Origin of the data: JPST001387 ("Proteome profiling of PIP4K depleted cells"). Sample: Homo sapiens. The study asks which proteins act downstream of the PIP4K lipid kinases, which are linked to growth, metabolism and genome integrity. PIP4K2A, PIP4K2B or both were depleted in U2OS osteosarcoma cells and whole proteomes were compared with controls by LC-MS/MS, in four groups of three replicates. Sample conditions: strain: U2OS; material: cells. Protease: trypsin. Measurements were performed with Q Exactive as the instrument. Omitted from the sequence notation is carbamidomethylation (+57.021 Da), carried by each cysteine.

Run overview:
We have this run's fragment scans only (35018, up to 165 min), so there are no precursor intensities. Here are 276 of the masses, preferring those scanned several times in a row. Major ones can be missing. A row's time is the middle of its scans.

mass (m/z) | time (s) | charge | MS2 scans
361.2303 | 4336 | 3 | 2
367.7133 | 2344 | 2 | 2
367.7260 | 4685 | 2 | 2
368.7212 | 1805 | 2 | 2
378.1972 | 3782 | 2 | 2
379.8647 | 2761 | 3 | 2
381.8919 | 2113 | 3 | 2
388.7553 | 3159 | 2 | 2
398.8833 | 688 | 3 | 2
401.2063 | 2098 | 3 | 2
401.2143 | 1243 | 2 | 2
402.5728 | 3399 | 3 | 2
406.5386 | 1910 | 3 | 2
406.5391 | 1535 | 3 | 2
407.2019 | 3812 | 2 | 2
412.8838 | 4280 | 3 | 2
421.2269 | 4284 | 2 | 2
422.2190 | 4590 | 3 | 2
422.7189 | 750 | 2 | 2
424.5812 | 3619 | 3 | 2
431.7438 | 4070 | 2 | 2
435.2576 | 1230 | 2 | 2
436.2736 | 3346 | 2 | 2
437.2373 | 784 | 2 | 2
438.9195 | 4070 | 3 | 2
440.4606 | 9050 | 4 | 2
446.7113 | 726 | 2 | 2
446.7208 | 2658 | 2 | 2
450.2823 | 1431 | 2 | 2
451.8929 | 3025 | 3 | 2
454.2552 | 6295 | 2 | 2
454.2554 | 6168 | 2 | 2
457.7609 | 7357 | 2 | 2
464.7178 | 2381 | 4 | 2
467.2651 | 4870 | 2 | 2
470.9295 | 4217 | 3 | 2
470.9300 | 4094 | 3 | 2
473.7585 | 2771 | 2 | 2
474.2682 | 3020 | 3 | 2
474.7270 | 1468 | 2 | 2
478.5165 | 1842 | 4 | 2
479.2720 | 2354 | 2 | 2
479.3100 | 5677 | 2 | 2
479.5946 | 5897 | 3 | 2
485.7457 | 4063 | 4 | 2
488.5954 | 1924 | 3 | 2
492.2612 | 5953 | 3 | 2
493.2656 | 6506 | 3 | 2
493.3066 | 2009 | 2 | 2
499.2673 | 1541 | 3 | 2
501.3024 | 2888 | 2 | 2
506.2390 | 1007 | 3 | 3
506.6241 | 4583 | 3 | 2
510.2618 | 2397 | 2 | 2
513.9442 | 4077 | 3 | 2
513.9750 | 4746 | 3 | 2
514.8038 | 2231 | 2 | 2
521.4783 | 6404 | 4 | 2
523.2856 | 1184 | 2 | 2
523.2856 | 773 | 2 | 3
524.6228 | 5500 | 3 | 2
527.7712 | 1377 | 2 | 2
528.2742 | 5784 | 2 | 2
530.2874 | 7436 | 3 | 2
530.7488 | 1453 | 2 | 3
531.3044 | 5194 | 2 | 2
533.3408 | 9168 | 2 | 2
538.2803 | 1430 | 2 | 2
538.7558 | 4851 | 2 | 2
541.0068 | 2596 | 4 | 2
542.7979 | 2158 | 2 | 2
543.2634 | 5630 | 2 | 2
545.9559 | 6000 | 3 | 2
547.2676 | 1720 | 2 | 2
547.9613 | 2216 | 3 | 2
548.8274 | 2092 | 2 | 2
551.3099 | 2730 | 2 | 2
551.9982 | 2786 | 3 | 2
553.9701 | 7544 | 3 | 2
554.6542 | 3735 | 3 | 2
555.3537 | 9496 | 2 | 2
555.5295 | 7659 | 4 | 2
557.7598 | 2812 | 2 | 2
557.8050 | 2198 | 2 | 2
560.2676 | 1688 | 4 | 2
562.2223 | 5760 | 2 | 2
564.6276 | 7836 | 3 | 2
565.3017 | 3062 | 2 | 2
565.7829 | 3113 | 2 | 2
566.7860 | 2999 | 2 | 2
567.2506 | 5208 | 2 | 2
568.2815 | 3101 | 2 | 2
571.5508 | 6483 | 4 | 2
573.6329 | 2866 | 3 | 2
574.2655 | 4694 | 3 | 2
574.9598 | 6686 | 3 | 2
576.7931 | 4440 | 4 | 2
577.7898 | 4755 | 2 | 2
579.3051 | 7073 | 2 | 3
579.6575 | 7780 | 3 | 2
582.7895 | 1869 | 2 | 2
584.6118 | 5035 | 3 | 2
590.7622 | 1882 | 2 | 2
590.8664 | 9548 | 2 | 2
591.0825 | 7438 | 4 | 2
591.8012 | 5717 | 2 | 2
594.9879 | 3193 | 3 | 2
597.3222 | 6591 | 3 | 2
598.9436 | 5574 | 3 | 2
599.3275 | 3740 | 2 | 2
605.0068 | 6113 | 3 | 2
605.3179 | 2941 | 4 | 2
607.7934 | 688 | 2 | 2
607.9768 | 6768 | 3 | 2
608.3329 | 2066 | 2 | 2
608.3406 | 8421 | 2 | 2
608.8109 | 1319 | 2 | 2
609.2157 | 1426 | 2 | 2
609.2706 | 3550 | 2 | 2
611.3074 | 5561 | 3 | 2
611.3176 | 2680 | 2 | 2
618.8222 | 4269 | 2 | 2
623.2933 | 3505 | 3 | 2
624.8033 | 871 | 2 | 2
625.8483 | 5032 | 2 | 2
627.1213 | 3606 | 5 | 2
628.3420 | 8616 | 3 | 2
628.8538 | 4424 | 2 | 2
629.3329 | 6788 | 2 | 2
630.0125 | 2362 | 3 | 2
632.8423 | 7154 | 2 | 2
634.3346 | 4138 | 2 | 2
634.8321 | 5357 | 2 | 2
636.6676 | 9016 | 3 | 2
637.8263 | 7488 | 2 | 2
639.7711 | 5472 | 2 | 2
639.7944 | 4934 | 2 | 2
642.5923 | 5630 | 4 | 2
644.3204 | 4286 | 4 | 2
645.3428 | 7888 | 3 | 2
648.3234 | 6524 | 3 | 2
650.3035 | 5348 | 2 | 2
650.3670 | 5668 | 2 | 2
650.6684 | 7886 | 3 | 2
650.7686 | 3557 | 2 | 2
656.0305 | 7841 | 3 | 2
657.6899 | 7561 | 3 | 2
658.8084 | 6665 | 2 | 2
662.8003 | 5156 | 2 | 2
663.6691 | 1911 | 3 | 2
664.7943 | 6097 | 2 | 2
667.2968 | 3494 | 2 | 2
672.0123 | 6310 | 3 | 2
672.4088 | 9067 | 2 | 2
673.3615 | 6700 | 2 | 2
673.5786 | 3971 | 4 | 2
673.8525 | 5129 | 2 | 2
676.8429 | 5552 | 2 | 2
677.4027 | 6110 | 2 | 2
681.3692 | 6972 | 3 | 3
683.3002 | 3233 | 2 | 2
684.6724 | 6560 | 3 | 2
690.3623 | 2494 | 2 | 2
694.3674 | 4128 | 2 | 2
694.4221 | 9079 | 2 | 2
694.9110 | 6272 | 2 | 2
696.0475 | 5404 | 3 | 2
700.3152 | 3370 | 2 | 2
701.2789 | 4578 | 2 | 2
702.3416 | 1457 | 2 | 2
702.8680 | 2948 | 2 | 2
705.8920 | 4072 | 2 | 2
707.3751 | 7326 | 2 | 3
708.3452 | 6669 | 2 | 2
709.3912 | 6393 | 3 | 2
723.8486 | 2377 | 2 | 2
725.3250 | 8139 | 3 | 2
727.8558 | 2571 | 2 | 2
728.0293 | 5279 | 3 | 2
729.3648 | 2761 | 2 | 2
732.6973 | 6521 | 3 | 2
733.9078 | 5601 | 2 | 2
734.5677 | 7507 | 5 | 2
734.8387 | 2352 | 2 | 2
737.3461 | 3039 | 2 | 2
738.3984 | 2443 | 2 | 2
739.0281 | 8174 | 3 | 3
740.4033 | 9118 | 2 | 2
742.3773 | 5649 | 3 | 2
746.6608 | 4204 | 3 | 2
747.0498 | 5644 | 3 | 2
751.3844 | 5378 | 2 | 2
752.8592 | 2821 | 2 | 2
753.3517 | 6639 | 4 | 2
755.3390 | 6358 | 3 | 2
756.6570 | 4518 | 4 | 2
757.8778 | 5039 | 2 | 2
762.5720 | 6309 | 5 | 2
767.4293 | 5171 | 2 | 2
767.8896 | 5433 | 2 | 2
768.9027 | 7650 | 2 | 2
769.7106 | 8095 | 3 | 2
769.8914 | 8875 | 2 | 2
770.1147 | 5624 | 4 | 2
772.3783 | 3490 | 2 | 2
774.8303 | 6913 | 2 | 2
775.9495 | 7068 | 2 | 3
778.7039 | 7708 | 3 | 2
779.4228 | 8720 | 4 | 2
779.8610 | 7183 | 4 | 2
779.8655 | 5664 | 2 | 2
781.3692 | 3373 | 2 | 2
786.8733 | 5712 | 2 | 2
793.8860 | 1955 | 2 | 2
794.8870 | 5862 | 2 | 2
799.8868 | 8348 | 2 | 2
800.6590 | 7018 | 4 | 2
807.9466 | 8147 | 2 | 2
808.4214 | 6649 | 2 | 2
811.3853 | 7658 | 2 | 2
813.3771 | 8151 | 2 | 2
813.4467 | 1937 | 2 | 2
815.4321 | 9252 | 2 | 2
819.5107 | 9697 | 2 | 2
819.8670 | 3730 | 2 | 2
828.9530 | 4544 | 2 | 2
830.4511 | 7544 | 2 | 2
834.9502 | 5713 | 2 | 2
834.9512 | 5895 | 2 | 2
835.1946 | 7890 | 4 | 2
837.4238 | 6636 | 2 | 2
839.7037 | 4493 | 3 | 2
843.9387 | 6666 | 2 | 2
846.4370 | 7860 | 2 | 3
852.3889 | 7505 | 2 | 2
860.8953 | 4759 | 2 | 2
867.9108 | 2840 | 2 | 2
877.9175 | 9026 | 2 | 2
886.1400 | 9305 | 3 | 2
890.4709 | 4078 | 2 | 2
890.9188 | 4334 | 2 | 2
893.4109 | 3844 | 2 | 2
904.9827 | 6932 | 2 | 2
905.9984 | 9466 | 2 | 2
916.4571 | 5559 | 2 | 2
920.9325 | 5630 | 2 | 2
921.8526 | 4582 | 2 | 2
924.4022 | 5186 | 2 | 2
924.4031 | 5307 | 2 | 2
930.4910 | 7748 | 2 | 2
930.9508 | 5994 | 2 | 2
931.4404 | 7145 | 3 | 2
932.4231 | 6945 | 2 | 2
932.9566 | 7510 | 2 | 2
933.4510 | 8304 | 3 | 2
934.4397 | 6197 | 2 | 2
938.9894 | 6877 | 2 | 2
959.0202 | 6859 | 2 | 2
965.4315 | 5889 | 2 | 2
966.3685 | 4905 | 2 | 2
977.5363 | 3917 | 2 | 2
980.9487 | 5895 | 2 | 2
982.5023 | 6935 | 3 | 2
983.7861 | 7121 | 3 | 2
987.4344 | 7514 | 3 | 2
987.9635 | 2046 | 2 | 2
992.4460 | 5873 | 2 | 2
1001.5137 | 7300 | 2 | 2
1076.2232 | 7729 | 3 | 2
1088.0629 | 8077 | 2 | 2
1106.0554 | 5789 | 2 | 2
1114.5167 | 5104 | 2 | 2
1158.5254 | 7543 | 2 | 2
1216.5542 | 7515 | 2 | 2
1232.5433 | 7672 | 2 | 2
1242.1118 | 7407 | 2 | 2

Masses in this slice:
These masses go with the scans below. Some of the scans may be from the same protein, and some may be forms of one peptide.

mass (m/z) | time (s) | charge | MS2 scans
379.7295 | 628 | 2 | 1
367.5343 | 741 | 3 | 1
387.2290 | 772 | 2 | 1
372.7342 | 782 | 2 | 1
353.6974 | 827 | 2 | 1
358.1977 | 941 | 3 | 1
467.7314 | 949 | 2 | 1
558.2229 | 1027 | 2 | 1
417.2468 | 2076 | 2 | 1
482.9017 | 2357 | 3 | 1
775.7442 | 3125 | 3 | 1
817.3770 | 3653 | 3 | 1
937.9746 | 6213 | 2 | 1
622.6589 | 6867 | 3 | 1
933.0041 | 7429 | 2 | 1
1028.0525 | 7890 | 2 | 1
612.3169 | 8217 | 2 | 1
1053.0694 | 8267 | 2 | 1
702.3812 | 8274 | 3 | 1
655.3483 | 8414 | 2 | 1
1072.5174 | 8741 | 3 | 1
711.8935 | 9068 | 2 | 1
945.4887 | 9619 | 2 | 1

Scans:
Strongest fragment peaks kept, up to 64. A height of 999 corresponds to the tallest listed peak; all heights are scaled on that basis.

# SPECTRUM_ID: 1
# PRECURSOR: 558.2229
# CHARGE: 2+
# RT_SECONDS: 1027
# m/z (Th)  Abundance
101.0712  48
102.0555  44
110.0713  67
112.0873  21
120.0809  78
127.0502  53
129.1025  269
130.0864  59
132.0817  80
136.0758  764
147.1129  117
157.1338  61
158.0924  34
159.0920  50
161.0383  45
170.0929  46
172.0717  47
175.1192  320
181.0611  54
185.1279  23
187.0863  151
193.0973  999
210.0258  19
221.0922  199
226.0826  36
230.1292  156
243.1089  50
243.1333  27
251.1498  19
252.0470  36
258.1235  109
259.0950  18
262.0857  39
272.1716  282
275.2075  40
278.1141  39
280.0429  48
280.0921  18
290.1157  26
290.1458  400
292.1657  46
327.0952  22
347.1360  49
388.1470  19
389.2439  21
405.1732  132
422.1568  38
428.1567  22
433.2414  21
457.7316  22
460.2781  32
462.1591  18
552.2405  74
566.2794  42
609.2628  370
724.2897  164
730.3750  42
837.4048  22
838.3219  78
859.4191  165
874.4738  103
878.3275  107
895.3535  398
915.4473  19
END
Annotation: 175.1192: y1, 290.1458: y2, 405.1732: y3, 552.2405: y4, 609.2628: y5, 724.2897: y6, 895.3535: y8, 221.0922: b2, 278.1141: b3, 158.0924: y1-NH3, 388.1470: y3-NH3, 878.3275: y8-NH3, 193.0973: a2, 172.0717: int(GN), 112.0873: immonium R-NH3, 120.0809: immonium F, 136.0758: immonium Y
Plausible peptides:
* GYGNDGFDDR	very high

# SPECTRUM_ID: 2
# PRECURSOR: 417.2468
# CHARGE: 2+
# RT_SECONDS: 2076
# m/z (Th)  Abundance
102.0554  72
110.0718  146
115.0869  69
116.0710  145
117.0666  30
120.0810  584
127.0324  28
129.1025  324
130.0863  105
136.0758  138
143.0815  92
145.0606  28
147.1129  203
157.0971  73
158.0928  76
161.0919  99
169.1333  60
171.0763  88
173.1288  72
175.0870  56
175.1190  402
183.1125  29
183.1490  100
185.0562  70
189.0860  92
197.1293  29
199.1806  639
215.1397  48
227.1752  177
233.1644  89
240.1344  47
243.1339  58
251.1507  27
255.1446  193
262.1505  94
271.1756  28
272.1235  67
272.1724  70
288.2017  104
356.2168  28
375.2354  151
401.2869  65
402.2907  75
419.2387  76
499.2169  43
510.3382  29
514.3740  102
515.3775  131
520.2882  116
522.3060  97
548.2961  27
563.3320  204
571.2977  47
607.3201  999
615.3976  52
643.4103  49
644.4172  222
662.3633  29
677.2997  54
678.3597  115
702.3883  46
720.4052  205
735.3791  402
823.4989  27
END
Annotation: 175.1190: y1, 272.1724: y2, 419.2387: y3, 520.2882: y4, 607.3201: y5, 720.4052: y6, 227.1752: b2, 158.0928: y1-NH3, 255.1446: y2-NH3, 702.3883: y6-H2O, 199.1806: a2, 161.0919: int(ST-CO), 171.0763: int(ST-H2O), 189.0860: int(ST), 120.0810: immonium F
Plausible peptides:
* LLSTFPR	very high

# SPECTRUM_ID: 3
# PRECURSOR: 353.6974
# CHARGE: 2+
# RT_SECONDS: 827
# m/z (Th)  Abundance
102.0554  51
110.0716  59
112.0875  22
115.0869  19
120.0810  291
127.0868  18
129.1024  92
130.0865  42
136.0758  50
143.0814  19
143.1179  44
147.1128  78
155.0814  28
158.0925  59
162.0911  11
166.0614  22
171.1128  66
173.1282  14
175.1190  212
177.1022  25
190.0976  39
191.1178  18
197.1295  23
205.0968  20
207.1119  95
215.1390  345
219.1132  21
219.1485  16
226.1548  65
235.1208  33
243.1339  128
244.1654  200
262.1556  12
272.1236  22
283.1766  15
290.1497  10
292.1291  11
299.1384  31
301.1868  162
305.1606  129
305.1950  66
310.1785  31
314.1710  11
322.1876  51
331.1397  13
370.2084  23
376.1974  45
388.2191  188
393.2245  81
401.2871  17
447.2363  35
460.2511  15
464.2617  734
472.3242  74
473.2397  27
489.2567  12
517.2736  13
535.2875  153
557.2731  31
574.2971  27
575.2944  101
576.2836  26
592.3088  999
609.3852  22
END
Annotation: 175.1190: y1, 262.1556: y2, 301.1868: b3, 388.2191: b4, 158.0925: y1-NH3, 517.2736: y5-NH3, 155.0814: b2-H2O, 283.1766: b3-H2O, 370.2084: b4-H2O, 112.0875: immonium R-NH3
Plausible peptides:
* ATKSGSR	low

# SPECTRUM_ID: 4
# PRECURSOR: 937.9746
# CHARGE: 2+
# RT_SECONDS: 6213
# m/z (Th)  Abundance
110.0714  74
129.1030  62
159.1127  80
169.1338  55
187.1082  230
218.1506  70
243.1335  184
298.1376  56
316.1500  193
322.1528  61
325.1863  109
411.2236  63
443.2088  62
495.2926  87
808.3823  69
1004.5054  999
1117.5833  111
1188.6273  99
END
Annotation: 218.1506: y2, 808.3823: y8, 1004.5054: y10, 1117.5833: y11, 1188.6273: y12, 187.1082: b2, 316.1500: b3, 129.1030: y1-H2O, 298.1376: b3-H2O, 411.2236: b4-H2O, 159.1127: a2, 243.1335: int(EL)
Plausible peptides:
* SVELEEALPVTTAEGMAK	high

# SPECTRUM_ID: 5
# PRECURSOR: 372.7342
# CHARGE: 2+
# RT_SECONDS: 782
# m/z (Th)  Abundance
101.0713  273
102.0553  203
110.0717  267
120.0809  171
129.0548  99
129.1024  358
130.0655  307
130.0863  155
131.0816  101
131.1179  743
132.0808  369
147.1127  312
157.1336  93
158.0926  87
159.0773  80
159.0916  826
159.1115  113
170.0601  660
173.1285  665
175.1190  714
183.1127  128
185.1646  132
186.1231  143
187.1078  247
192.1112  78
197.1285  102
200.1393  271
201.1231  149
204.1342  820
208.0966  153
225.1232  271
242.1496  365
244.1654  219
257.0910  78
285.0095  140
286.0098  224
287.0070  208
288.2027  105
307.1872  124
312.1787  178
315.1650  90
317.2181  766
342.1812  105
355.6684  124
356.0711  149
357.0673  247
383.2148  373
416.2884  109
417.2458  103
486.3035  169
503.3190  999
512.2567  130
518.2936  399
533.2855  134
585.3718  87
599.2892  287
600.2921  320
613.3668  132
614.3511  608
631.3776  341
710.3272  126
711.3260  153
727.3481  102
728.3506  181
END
Annotation: 147.1127: y1, 204.1342: y2, 317.2181: y3, 416.2884: y4, 503.3190: y5, 631.3776: y6, 242.1496: b2, 129.1024: y1-H2O, 130.0863: y1-NH3, 186.1231: y2-H2O, 187.1078: y2-NH3, 613.3668: y6-H2O, 614.3511: y6-NH3, 307.1872: y6-H2O++, 225.1232: b2-NH3, 315.1650: int(QSV), 101.0713: immonium Q
Plausible peptides:
* LQSVLGK	very high

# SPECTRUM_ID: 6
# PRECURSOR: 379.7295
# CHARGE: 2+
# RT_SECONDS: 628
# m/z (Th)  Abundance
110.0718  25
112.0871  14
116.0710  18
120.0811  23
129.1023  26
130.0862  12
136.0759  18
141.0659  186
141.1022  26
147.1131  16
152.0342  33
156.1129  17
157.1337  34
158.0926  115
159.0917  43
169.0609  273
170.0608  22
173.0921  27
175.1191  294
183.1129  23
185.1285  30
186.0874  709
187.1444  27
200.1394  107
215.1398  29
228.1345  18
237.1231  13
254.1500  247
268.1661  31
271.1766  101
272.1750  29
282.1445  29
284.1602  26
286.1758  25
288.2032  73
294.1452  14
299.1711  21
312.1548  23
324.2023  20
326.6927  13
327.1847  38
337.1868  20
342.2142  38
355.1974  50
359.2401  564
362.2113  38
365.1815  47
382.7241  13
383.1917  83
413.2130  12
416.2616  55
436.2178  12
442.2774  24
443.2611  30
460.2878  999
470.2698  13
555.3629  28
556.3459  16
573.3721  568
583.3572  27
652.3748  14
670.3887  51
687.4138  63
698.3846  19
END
Annotation: 175.1191: y1, 288.2032: y2, 359.2401: y3, 460.2878: y4, 573.3721: y5, 687.4138: y6, 186.0874: b2, 299.1711: b3, 342.2142: y3-NH3, 442.2774: y4-H2O, 443.2611: y4-NH3, 555.3629: y5-H2O, 556.3459: y5-NH3, 670.3887: y6-NH3, 169.0609: b2-NH3, 282.1445: b3-NH3, 383.1917: b4-NH3, 158.0926: a2, 271.1766: a3, 157.1337: int(AI-CO), 173.0921: int(TA), 185.1285: int(AI), 187.1444: int(IT-CO), 200.1394: int(NI-CO), 215.1398: int(IT), 228.1345: int(NI), 268.1661: int(ITA-H2O), 286.1758: int(ITA), 112.0871: immonium R-NH3
Plausible peptides:
* ANITAIR	very high

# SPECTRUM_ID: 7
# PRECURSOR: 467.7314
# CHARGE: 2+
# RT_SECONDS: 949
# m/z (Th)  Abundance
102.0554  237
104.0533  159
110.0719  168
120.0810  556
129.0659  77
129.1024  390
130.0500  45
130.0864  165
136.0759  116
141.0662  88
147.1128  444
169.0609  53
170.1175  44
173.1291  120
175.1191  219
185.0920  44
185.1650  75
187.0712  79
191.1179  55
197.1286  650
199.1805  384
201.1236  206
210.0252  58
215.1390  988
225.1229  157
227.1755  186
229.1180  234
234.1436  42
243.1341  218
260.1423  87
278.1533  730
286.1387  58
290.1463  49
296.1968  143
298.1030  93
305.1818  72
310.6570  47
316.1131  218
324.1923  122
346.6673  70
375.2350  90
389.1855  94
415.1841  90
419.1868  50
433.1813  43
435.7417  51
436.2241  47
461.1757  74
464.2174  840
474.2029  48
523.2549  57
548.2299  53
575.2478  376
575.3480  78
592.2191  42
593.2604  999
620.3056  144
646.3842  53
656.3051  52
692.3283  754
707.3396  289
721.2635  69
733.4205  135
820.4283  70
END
Annotation: 147.1128: y1, 278.1533: y2, 464.2174: y4, 593.2604: y5, 692.3283: y6, 346.6673: y6++, 243.1341: b2, 129.1024: y1-H2O, 130.0864: y1-NH3, 260.1423: y2-H2O, 389.1855: y3-H2O, 575.2478: y5-H2O, 225.1229: b2-H2O, 324.1923: b3-H2O, 102.0554: a1, 215.1390: a2, 169.0609: int(EG-H2O), 187.0712: int(EG), 201.1236: int(VE-CO), 229.1180: int(VE), 286.1387: int(VEG), 298.1030: int(EGE-H2O), 316.1131: int(EGE), 415.1841: int(VEGE), 104.0533: immonium M
Plausible peptides:
* ELVEGEMK	very high

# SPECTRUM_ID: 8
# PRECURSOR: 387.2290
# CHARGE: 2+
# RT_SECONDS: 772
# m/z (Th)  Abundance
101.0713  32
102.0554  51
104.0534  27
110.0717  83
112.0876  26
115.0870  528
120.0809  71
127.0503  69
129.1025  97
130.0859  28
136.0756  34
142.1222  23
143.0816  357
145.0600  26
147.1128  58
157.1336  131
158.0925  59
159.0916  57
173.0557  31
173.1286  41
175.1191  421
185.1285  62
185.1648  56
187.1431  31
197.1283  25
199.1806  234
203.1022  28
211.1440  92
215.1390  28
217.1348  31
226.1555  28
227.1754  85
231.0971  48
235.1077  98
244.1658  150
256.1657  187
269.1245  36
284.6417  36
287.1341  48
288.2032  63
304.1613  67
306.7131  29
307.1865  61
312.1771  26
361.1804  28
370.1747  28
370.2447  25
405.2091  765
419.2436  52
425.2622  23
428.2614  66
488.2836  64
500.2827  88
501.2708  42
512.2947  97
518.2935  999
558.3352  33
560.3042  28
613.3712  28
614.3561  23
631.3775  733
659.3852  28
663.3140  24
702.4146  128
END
Annotation: 175.1191: y1, 304.1613: y2, 405.2091: y3, 518.2935: y4, 631.3775: y5, 702.4146: y6, 143.0816: b2, 256.1657: b3, 158.0925: y1-NH3, 287.1341: y2-NH3, 500.2827: y4-H2O, 501.2708: y4-NH3, 613.3712: y5-H2O, 614.3561: y5-NH3, 307.1865: y5-H2O++, 115.0870: a2, 157.1336: int(AL-CO), 185.1285: int(AL), 187.1431: int(LT-CO), 197.1283: int(LT-H2O), 199.1806: int(LL-CO), 203.1022: int(TE-CO), 215.1390: int(LT), 227.1754: int(LL), 231.0971: int(TE), 102.0554: immonium E, 112.0876: immonium R-NH3
Plausible peptides:
* AALLTER	very high

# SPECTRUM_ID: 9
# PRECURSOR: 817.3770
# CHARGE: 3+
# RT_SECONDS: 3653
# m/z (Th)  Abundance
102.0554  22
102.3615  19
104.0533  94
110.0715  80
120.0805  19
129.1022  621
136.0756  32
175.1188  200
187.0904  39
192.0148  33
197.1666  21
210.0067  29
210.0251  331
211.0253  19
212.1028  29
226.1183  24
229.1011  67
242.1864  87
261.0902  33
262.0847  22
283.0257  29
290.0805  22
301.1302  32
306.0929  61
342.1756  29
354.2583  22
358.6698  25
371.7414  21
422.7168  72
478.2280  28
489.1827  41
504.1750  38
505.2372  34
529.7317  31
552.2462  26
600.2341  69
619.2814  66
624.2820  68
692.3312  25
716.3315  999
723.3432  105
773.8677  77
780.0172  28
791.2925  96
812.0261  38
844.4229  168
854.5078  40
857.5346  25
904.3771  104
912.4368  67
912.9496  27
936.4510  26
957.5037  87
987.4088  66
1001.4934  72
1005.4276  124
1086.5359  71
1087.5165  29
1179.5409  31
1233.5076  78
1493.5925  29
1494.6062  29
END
Annotation: 175.1188: y1, 505.2372: y5, 619.2814: y6, 716.3315: y7, 358.6698: y7++, 844.4229: y8, 422.7168: y8++, 957.5037: y9, 1086.5359: y10, 1493.5925: b12, 478.2280: b8-H2O++, 102.0554: immonium E, 104.0533: immonium M, 110.0715: immonium H, 136.0756: immonium Y, 1494.6062: b12 iso1
Plausible peptides:
* ICANHYITPM(ox)M(ox)ELKPNAGSDR	high

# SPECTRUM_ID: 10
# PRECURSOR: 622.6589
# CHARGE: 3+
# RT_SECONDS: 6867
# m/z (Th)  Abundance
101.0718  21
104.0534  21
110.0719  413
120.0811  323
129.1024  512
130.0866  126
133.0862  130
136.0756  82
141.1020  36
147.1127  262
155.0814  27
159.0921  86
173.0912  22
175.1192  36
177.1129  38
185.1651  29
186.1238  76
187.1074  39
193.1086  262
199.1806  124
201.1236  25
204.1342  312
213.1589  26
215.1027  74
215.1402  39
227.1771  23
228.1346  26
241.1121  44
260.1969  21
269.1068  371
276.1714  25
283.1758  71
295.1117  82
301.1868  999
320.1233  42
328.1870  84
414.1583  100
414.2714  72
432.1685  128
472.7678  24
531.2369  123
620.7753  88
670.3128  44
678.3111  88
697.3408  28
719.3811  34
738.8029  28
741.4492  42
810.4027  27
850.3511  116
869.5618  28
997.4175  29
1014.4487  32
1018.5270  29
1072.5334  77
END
Annotation: 147.1127: y1, 204.1342: y2, 301.1868: y3, 414.2714: y4, 741.4492: y7, 269.1068: b2, 432.1685: b3, 531.2369: b4, 678.3111: b5, 850.3511: b7, 997.4175: b8, 620.7753: b10++, 670.3128: b11++, 129.1024: y1-H2O, 130.0866: y1-NH3, 186.1238: y2-H2O, 187.1074: y2-NH3, 283.1758: y3-H2O, 414.1583: b3-H2O, 241.1121: a2, 155.0814: int(PG), 185.1651: int(VL-CO), 199.1806: int(LI-CO), 213.1589: int(VL), 215.1027: int(DV), 227.1771: int(LI), 276.1714: int(FK), 295.1117: int(MY), 320.1233: int(FGD), 328.1870: int(DVL), 104.0534: immonium M, 110.0719: immonium H, 120.0811: immonium F, 136.0756: immonium Y
Plausible peptides:
* HMYVFGDFKDVLIPGK	very high

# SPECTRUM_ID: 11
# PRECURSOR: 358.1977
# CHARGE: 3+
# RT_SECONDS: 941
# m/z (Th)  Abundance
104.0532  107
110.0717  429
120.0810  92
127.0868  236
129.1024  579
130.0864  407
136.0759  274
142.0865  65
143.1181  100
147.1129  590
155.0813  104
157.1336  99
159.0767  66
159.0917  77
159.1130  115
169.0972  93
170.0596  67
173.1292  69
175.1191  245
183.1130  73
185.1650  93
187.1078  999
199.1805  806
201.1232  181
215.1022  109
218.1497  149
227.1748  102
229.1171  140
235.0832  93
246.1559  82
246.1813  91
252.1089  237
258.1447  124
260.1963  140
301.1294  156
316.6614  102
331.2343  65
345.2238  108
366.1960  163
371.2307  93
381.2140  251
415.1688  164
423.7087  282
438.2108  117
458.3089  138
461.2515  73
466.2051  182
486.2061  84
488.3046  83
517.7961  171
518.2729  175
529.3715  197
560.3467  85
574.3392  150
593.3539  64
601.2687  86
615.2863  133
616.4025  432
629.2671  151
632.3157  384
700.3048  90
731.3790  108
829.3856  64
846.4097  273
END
Annotation: 147.1129: y1, 218.1497: y2, 381.2140: y3, 518.2729: y4, 632.3157: y5, 316.6614: y5++, 731.3790: y6, 366.1960: y6++, 846.4097: y7, 423.7087: y7++, 227.1748: b2, 129.1024: y1-H2O, 130.0864: y1-NH3, 201.1232: y2-NH3, 615.2863: y5-NH3, 829.3856: y7-NH3, 199.1805: a2, 187.1078: int(DV-CO), 215.1022: int(DV), 229.1171: int(ID), 252.1089: int(NH), 301.1294: int(HY), 466.2051: int(DVNH), 486.2061: int(NHYA), 110.0717: immonium H, 136.0759: immonium Y
Plausible peptides:
* LIDVNHYAK	very high

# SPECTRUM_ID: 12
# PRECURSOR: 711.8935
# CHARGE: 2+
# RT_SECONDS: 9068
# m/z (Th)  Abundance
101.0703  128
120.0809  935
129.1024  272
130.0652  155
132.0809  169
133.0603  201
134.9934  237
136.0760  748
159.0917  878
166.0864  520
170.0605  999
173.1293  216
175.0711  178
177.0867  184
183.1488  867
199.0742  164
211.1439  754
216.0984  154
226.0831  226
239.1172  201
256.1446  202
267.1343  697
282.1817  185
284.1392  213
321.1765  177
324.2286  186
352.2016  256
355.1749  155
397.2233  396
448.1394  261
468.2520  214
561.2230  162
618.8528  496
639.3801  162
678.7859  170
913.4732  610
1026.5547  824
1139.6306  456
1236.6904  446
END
Annotation: 321.1765: y3, 468.2520: y4, 913.4732: y8, 1026.5547: y9, 1139.6306: y10, 1236.6904: y11, 618.8528: y11++, 284.1392: b2, 397.2233: b3, 129.1024: y1-H2O, 256.1446: a2, 175.0711: int(SS), 183.1488: int(PI-CO), 211.1439: int(PI), 324.2286: int(PIL), 101.0703: immonium Q, 120.0809: immonium F, 159.0917: immonium W
Plausible peptides:
* WPILGQLFFSSK	very high

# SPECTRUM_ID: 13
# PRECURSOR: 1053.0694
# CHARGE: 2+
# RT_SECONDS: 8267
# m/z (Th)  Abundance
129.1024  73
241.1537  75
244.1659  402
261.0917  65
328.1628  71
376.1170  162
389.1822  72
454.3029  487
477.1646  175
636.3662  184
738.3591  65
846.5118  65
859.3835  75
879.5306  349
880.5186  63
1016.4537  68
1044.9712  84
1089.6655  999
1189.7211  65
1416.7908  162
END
Annotation: 244.1659: y2, 454.3029: y4, 879.5306: y8, 1089.6655: y10, 261.0917: b2, 376.1170: b3, 477.1646: b4, 129.1024: y1-H2O, 328.1628: int(VNN)
Plausible peptides:
* MEDTLVNNVPLPNTLPLPK	high

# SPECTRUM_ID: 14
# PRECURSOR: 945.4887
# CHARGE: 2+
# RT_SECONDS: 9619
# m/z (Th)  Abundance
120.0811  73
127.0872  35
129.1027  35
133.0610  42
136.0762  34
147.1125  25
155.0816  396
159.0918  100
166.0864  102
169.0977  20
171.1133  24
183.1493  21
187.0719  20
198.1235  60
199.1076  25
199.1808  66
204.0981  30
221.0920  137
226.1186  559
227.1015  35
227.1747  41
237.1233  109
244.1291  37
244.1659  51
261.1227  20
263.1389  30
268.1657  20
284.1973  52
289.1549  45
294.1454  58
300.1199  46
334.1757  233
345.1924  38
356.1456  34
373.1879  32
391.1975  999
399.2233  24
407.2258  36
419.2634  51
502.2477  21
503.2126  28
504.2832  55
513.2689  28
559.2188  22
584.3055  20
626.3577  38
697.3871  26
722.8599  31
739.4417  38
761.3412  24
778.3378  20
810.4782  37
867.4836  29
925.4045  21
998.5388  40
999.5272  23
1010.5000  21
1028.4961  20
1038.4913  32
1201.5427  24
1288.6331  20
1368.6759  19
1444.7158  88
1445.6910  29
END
Annotation: 166.0864: y1, 237.1233: y2, 294.1454: y3, 391.1975: y4, 504.2832: y5, 227.1747: b2, 284.1973: b3, 739.4417: b7, 810.4782: b8, 998.5388: b10, 373.1879: y4-H2O, 1368.6759: b14-H2O, 199.1808: a2, 226.1186: int(PGA), 268.1657: int(LPG), 399.2233: int(IGLD), 120.0811: immonium F
Plausible peptides:
* IIGLDQVAGMSETALPGAF	very high

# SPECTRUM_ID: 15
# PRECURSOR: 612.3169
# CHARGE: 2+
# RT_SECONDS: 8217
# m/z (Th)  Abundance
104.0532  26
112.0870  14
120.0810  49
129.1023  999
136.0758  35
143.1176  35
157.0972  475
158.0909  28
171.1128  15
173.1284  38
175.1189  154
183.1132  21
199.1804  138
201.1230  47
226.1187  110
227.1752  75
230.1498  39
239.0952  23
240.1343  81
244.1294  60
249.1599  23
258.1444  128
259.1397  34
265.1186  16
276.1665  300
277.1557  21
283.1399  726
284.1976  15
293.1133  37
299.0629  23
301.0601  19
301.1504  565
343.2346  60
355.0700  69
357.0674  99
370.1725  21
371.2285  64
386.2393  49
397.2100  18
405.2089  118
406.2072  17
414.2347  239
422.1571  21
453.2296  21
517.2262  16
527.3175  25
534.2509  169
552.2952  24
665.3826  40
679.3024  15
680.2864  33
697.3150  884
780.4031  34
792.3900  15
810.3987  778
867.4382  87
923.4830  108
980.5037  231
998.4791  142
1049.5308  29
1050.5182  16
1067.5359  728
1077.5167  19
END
Annotation: 175.1189: y1, 276.1665: y2, 405.2089: y3, 258.1444: b2, 158.0909: y1-NH3, 259.1397: y2-NH3, 1077.5167: y9-H2O, 240.1343: b2-H2O, 230.1498: a2, 112.0870: immonium R-NH3, 136.0758: immonium Y
Plausible peptides:
* KEYIDGLETR	high
Probable second peptide in the scan: LLMSDIVFMR, charge 2, m/z 612.83; its peaks: 227.1752: b2, 453.2296: y3, 552.2952: y4, 665.3826: y5, 780.4031: y6, 867.4382: y7, 998.4791: y8

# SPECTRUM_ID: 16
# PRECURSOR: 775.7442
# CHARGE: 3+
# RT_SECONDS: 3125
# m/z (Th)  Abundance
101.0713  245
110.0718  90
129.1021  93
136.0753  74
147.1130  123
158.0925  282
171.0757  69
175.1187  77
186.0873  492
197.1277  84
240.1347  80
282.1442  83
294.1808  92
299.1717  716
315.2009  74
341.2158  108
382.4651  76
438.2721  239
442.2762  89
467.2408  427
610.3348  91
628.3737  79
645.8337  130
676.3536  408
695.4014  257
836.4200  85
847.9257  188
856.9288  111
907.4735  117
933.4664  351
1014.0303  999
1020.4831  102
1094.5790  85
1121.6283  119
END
Annotation: 147.1130: y1, 315.2009: y3, 610.3348: y6, 836.4200: y8, 933.4664: y9, 467.2408: y9++, 1014.0303: y20++, 676.3536: y20+++, 186.0873: b2, 299.1717: b3, 129.1021: y1-H2O, 282.1442: b3-NH3, 158.0925: a2, 197.1277: int(PV), 240.1347: int(APA), 294.1808: int(PPV), 101.0713: immonium Q, 110.0718: immonium H
Plausible peptides:
* NALPPVLTTVNGQSPPEHSAPAK	high

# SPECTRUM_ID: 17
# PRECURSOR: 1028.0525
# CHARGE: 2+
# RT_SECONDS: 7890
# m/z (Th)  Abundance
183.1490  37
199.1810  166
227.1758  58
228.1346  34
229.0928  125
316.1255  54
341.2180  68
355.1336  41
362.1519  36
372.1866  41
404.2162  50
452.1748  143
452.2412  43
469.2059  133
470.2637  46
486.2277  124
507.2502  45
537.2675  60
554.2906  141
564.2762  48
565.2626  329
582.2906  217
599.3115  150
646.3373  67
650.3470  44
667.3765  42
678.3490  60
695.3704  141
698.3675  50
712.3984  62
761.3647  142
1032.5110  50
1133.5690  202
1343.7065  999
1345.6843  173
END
Annotation: 404.2162: y4, 646.3373: y6, 761.3647: y7, 1032.5110: y10, 1133.5690: y11, 1343.7065: y13, 227.1758: b2, 341.2180: b3, 599.3115: b6, 712.3984: b7, 582.2906: b6-NH3, 695.3704: b7-NH3, 199.1810: a2, 228.1346: int(LN), 229.0928: int(NN), 316.1255: int(NNS), 372.1866: int(NSGL), 470.2637: int(PITSA)
Plausible peptides:
* ILNNSGLPITSAIDLEDAAK	high

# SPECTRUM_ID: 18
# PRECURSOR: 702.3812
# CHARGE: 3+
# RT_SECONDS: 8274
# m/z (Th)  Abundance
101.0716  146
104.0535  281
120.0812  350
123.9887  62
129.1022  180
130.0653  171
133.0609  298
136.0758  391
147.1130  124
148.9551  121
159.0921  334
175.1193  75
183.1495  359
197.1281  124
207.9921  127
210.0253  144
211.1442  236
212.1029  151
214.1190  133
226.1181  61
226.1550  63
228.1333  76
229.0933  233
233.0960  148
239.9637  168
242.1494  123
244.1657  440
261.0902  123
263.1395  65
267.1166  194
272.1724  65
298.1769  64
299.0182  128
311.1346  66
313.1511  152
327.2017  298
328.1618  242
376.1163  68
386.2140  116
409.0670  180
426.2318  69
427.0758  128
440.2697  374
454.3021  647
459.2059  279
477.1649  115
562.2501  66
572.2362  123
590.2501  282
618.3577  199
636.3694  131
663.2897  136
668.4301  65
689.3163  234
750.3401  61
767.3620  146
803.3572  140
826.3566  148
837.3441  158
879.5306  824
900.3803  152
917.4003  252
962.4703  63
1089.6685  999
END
The same neutral mass as scan 13, in a different charge state and at about the same time. Shared peaks include scan 13's b2, b3, b4, y2, y4, y8 and y10.
Annotation: 147.1130: y1, 244.1657: y2, 454.3021: y4, 668.4301: y6, 879.5306: y8, 440.2697: y8++, 1089.6685: y10, 261.0902: b2, 376.1163: b3, 477.1649: b4, 590.2501: b5, 689.3163: b6, 803.3572: b7, 917.4003: b8, 129.1022: y1-H2O, 226.1550: y2-H2O, 572.2362: b5-H2O, 900.3803: b8-NH3, 233.0960: a2, 562.2501: a5, 183.1495: int(PL-CO), 197.1281: int(VP), 211.1442: int(PL), 212.1029: int(PN), 214.1190: int(VN), 229.0933: int(NN), 313.1511: int(PNT), 327.2017: int(LVN), 328.1618: int(VNN), 426.2318: int(LPNT), 459.2059: int(EDTL), 636.3694: int(PLPNTL), 104.0535: immonium M
Plausible peptides:
* MEDTLVNNVPLPNTLPLPK	very high

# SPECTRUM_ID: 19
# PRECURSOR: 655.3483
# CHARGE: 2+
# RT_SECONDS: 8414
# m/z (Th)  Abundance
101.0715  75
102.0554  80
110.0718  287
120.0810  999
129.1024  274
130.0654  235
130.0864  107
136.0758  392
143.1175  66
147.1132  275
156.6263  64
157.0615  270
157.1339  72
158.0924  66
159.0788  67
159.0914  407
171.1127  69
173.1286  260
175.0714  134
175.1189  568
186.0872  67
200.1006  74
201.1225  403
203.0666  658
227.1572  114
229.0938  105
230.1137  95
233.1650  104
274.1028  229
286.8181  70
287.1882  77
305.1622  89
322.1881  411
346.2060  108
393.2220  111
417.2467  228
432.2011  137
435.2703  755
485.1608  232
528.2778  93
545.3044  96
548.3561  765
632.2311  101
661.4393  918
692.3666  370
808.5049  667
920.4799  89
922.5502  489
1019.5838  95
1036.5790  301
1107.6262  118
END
Annotation: 175.1189: y1, 322.1881: y2, 435.2703: y3, 548.3561: y4, 661.4393: y5, 808.5049: y6, 922.5502: y7, 1107.6262: y9, 203.0666: b2, 274.1028: b3, 158.0924: y1-NH3, 305.1622: y2-NH3, 485.1608: b5-NH3, 632.2311: b6-NH3, 175.0714: a2, 186.0872: int(AN), 229.0938: int(NN), 120.0810: immonium F
Plausible peptides:
* SDANNFLILFR	very high

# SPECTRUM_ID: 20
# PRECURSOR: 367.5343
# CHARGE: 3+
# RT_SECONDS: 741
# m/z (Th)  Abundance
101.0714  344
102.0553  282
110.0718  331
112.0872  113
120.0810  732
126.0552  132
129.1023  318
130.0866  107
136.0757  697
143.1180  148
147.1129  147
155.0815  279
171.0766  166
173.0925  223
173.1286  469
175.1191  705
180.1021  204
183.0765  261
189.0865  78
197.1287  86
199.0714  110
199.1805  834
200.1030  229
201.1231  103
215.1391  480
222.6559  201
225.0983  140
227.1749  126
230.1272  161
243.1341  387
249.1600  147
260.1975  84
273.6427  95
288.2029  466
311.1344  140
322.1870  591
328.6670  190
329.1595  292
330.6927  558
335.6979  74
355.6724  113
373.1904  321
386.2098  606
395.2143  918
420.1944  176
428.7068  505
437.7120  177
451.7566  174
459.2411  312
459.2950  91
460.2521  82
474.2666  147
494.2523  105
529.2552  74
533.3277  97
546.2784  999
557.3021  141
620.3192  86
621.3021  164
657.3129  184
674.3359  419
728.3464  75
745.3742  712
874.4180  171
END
Annotation: 175.1191: y1, 322.1870: y2, 459.2411: y3, 230.1272: y3++, 546.2784: y4, 273.6427: y4++, 674.3359: y5, 745.3742: y6, 373.1904: y6++, 874.4180: y7, 437.7120: y7++, 494.2523: y8++, 227.1749: b2, 529.2552: y4-NH3, 657.3129: y5-NH3, 328.6670: y5-H2O++, 329.1595: y5-NH3++, 728.3464: y6-NH3, 428.7068: y7-H2O++, 199.1805: a2, 200.1030: int(AQ), 215.1391: int(LE-CO), 225.0983: int(SH), 243.1341: int(LE), 101.0714: immonium Q, 102.0553: immonium E, 110.0718: immonium H, 112.0872: immonium R-NH3, 120.0810: immonium F
Plausible peptides:
* LLEAQSHFR	very high

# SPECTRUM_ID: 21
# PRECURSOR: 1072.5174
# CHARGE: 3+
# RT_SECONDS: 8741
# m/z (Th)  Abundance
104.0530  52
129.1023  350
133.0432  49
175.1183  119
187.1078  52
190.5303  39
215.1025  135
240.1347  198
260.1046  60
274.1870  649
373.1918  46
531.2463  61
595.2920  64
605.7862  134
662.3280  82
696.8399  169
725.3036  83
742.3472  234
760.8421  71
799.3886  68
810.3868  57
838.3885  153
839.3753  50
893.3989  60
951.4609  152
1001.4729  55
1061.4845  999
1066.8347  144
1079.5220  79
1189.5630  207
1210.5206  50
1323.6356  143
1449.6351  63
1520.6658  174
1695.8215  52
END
Annotation: 175.1183: y1, 274.1870: y2, 893.3989: y8, 1061.4845: y10, 531.2463: y10++, 1189.5630: y11, 595.2920: y11++, 1449.6351: y13, 760.8421: y14++, 810.3868: y15++, 215.1025: b2, 725.3036: b6, 838.3885: b7, 951.4609: b8, 1079.5220: b9, 605.7862: b10++, 1323.6356: b11, 662.3280: b11++, 742.3472: b12++, 1695.8215: b14, 187.1078: a2, 1066.8347: p-NH3+++, 260.1046: int(MQ), 373.1918: int(LQM), 104.0530: immonium M, 133.0432: immonium C(cam)
Plausible peptides:
* DVMQNHLLQMLCLVAMEKPASTNSDDVR	very high

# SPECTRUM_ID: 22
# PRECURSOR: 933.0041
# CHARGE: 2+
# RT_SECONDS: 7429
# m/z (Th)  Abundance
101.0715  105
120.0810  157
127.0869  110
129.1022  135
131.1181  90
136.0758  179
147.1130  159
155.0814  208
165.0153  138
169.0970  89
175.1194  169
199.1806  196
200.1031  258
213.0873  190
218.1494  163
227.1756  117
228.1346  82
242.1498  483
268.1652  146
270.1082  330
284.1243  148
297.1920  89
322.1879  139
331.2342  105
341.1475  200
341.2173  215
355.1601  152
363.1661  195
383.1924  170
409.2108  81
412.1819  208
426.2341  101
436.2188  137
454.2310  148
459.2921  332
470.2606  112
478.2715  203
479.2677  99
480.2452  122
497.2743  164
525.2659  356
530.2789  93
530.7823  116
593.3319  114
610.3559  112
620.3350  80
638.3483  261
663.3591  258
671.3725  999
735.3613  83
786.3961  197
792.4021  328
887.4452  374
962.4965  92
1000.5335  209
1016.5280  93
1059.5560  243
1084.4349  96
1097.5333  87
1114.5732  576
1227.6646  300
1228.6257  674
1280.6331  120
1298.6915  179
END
Annotation: 147.1130: y1, 218.1494: y2, 331.2342: y3, 459.2921: y5, 671.3725: y7, 786.3961: y8, 887.4452: y9, 1000.5335: y10, 1114.5732: y11, 1227.6646: y12, 1298.6915: y13, 227.1756: b2, 638.3483: b7, 129.1022: y1-H2O, 1097.5333: y11-NH3, 478.2715: b5-H2O, 620.3350: b7-H2O, 199.1806: a2, 610.3559: a7, 242.1498: int(GAL), 268.1652: int(LGP), 270.1082: int(GPD), 284.1243: int(PDA), 341.1475: int(GPDA), 341.2173: int(INL), 355.1601: int(PDAA), 383.1924: int(LGPD), 454.2310: int(PDGAL), 525.2659: int(PDGALA)
Plausible peptides:
* LLGPDAAINLTDPDGALAK	very high

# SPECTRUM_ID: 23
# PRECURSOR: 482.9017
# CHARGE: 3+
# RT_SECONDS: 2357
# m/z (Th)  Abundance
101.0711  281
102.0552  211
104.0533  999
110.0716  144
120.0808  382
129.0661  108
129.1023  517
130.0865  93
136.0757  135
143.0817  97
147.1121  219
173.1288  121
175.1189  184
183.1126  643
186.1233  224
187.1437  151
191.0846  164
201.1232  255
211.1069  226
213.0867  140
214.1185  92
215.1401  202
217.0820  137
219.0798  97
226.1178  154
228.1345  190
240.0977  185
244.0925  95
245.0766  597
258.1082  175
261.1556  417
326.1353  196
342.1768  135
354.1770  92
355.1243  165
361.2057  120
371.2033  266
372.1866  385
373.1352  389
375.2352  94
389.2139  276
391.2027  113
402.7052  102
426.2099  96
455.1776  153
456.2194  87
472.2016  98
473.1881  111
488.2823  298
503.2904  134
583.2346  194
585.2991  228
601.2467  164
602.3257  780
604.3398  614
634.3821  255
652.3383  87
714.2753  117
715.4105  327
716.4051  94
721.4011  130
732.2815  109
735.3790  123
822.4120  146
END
Annotation: 147.1121: y1, 261.1556: y2, 389.2139: y3, 488.2823: y4, 602.3257: y5, 715.4105: y6, 473.1881: b4, 601.2467: b5, 732.2815: b6, 129.1023: y1-H2O, 130.0865: y1-NH3, 371.2033: y3-H2O, 372.1866: y3-NH3, 585.2991: y5-NH3, 211.1069: b2-H2O, 326.1353: b3-H2O, 455.1776: b4-H2O, 583.2346: b5-H2O, 714.2753: b6-H2O, 102.0552: a1, 201.1232: a2, 186.1233: int(NV-CO), 214.1185: int(NV), 217.0820: int(DE-CO), 228.1345: int(LN), 240.0977: int(EQ-H2O), 245.0766: int(DE), 258.1082: int(EQ), 342.1768: int(NVQ), 355.1243: int(DEQ-H2O), 373.1352: int(DEQ), 456.2194: int(NVQN), 472.2016: int(VDEQ), 101.0711: immonium Q, 104.0533: immonium M
Plausible peptides:
* EVDEQMLNVQNK	very high

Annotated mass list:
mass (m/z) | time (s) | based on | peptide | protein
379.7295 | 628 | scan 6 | ANITAIR | CCT3 (or a close relative)
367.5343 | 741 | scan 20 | LLEAQSHFR | SPTAN1
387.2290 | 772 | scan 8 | AALLTER | SUPT16H (or a close relative)
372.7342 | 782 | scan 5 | LQSVLGK | DCTN2
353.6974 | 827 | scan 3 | ATKSGSR (only a guess) | SAFB, if the peptide is right
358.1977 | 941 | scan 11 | LIDVNHYAK | SPTAN1
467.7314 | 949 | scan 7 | ELVEGEMK | SAFB
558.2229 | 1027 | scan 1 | GYGNDGFDDR | HNRNPH3
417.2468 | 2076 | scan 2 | LLSTFPR | FAF1
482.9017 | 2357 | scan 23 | EVDEQMLNVQNK | TUBB (or a close relative)
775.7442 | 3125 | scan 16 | NALPPVLTTVNGQSPPEHSAPAK | LARP1
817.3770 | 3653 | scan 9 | ICANHYITPM(ox)M(ox)ELKPNAGSDR | RANBP1
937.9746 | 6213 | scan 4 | SVELEEALPVTTAEGMAK | H1-10
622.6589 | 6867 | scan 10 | HMYVFGDFKDVLIPGK | ERP44
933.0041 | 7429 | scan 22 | LLGPDAAINLTDPDGALAK | DCTN2
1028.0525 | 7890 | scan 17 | ILNNSGLPITSAIDLEDAAK | SUCLG2
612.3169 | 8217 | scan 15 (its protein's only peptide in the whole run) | KEYIDGLETR | CREB3L3 (rests on one peptide)
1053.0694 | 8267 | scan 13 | MEDTLVNNVPLPNTLPLPK | PRRC2C
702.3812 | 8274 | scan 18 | MEDTLVNNVPLPNTLPLPK | PRRC2C
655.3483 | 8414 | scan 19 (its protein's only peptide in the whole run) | SDANNFLILFR | CAMSAP2 (rests on one peptide)
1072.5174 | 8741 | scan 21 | DVMQNHLLQMLCLVAMEKPASTNSDDVR | G6PD
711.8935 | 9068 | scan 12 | WPILGQLFFSSK | UTP25
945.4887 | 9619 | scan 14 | IIGLDQVAGMSETALPGAF | MYH9

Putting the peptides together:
- Scans 5 and 22: 2 peptides of Dynactin subunit 2 (DCTN2, Q13561). These scans cover residues 157-175 and 283-289 of its 401 residues.
- Scans 11 and 20: 2 peptides of Spectrin alpha chain, non-erythrocytic 1 (SPTAN1, Q13813). These scans cover residues 638-646 and 2079-2087 of its 2472 residues.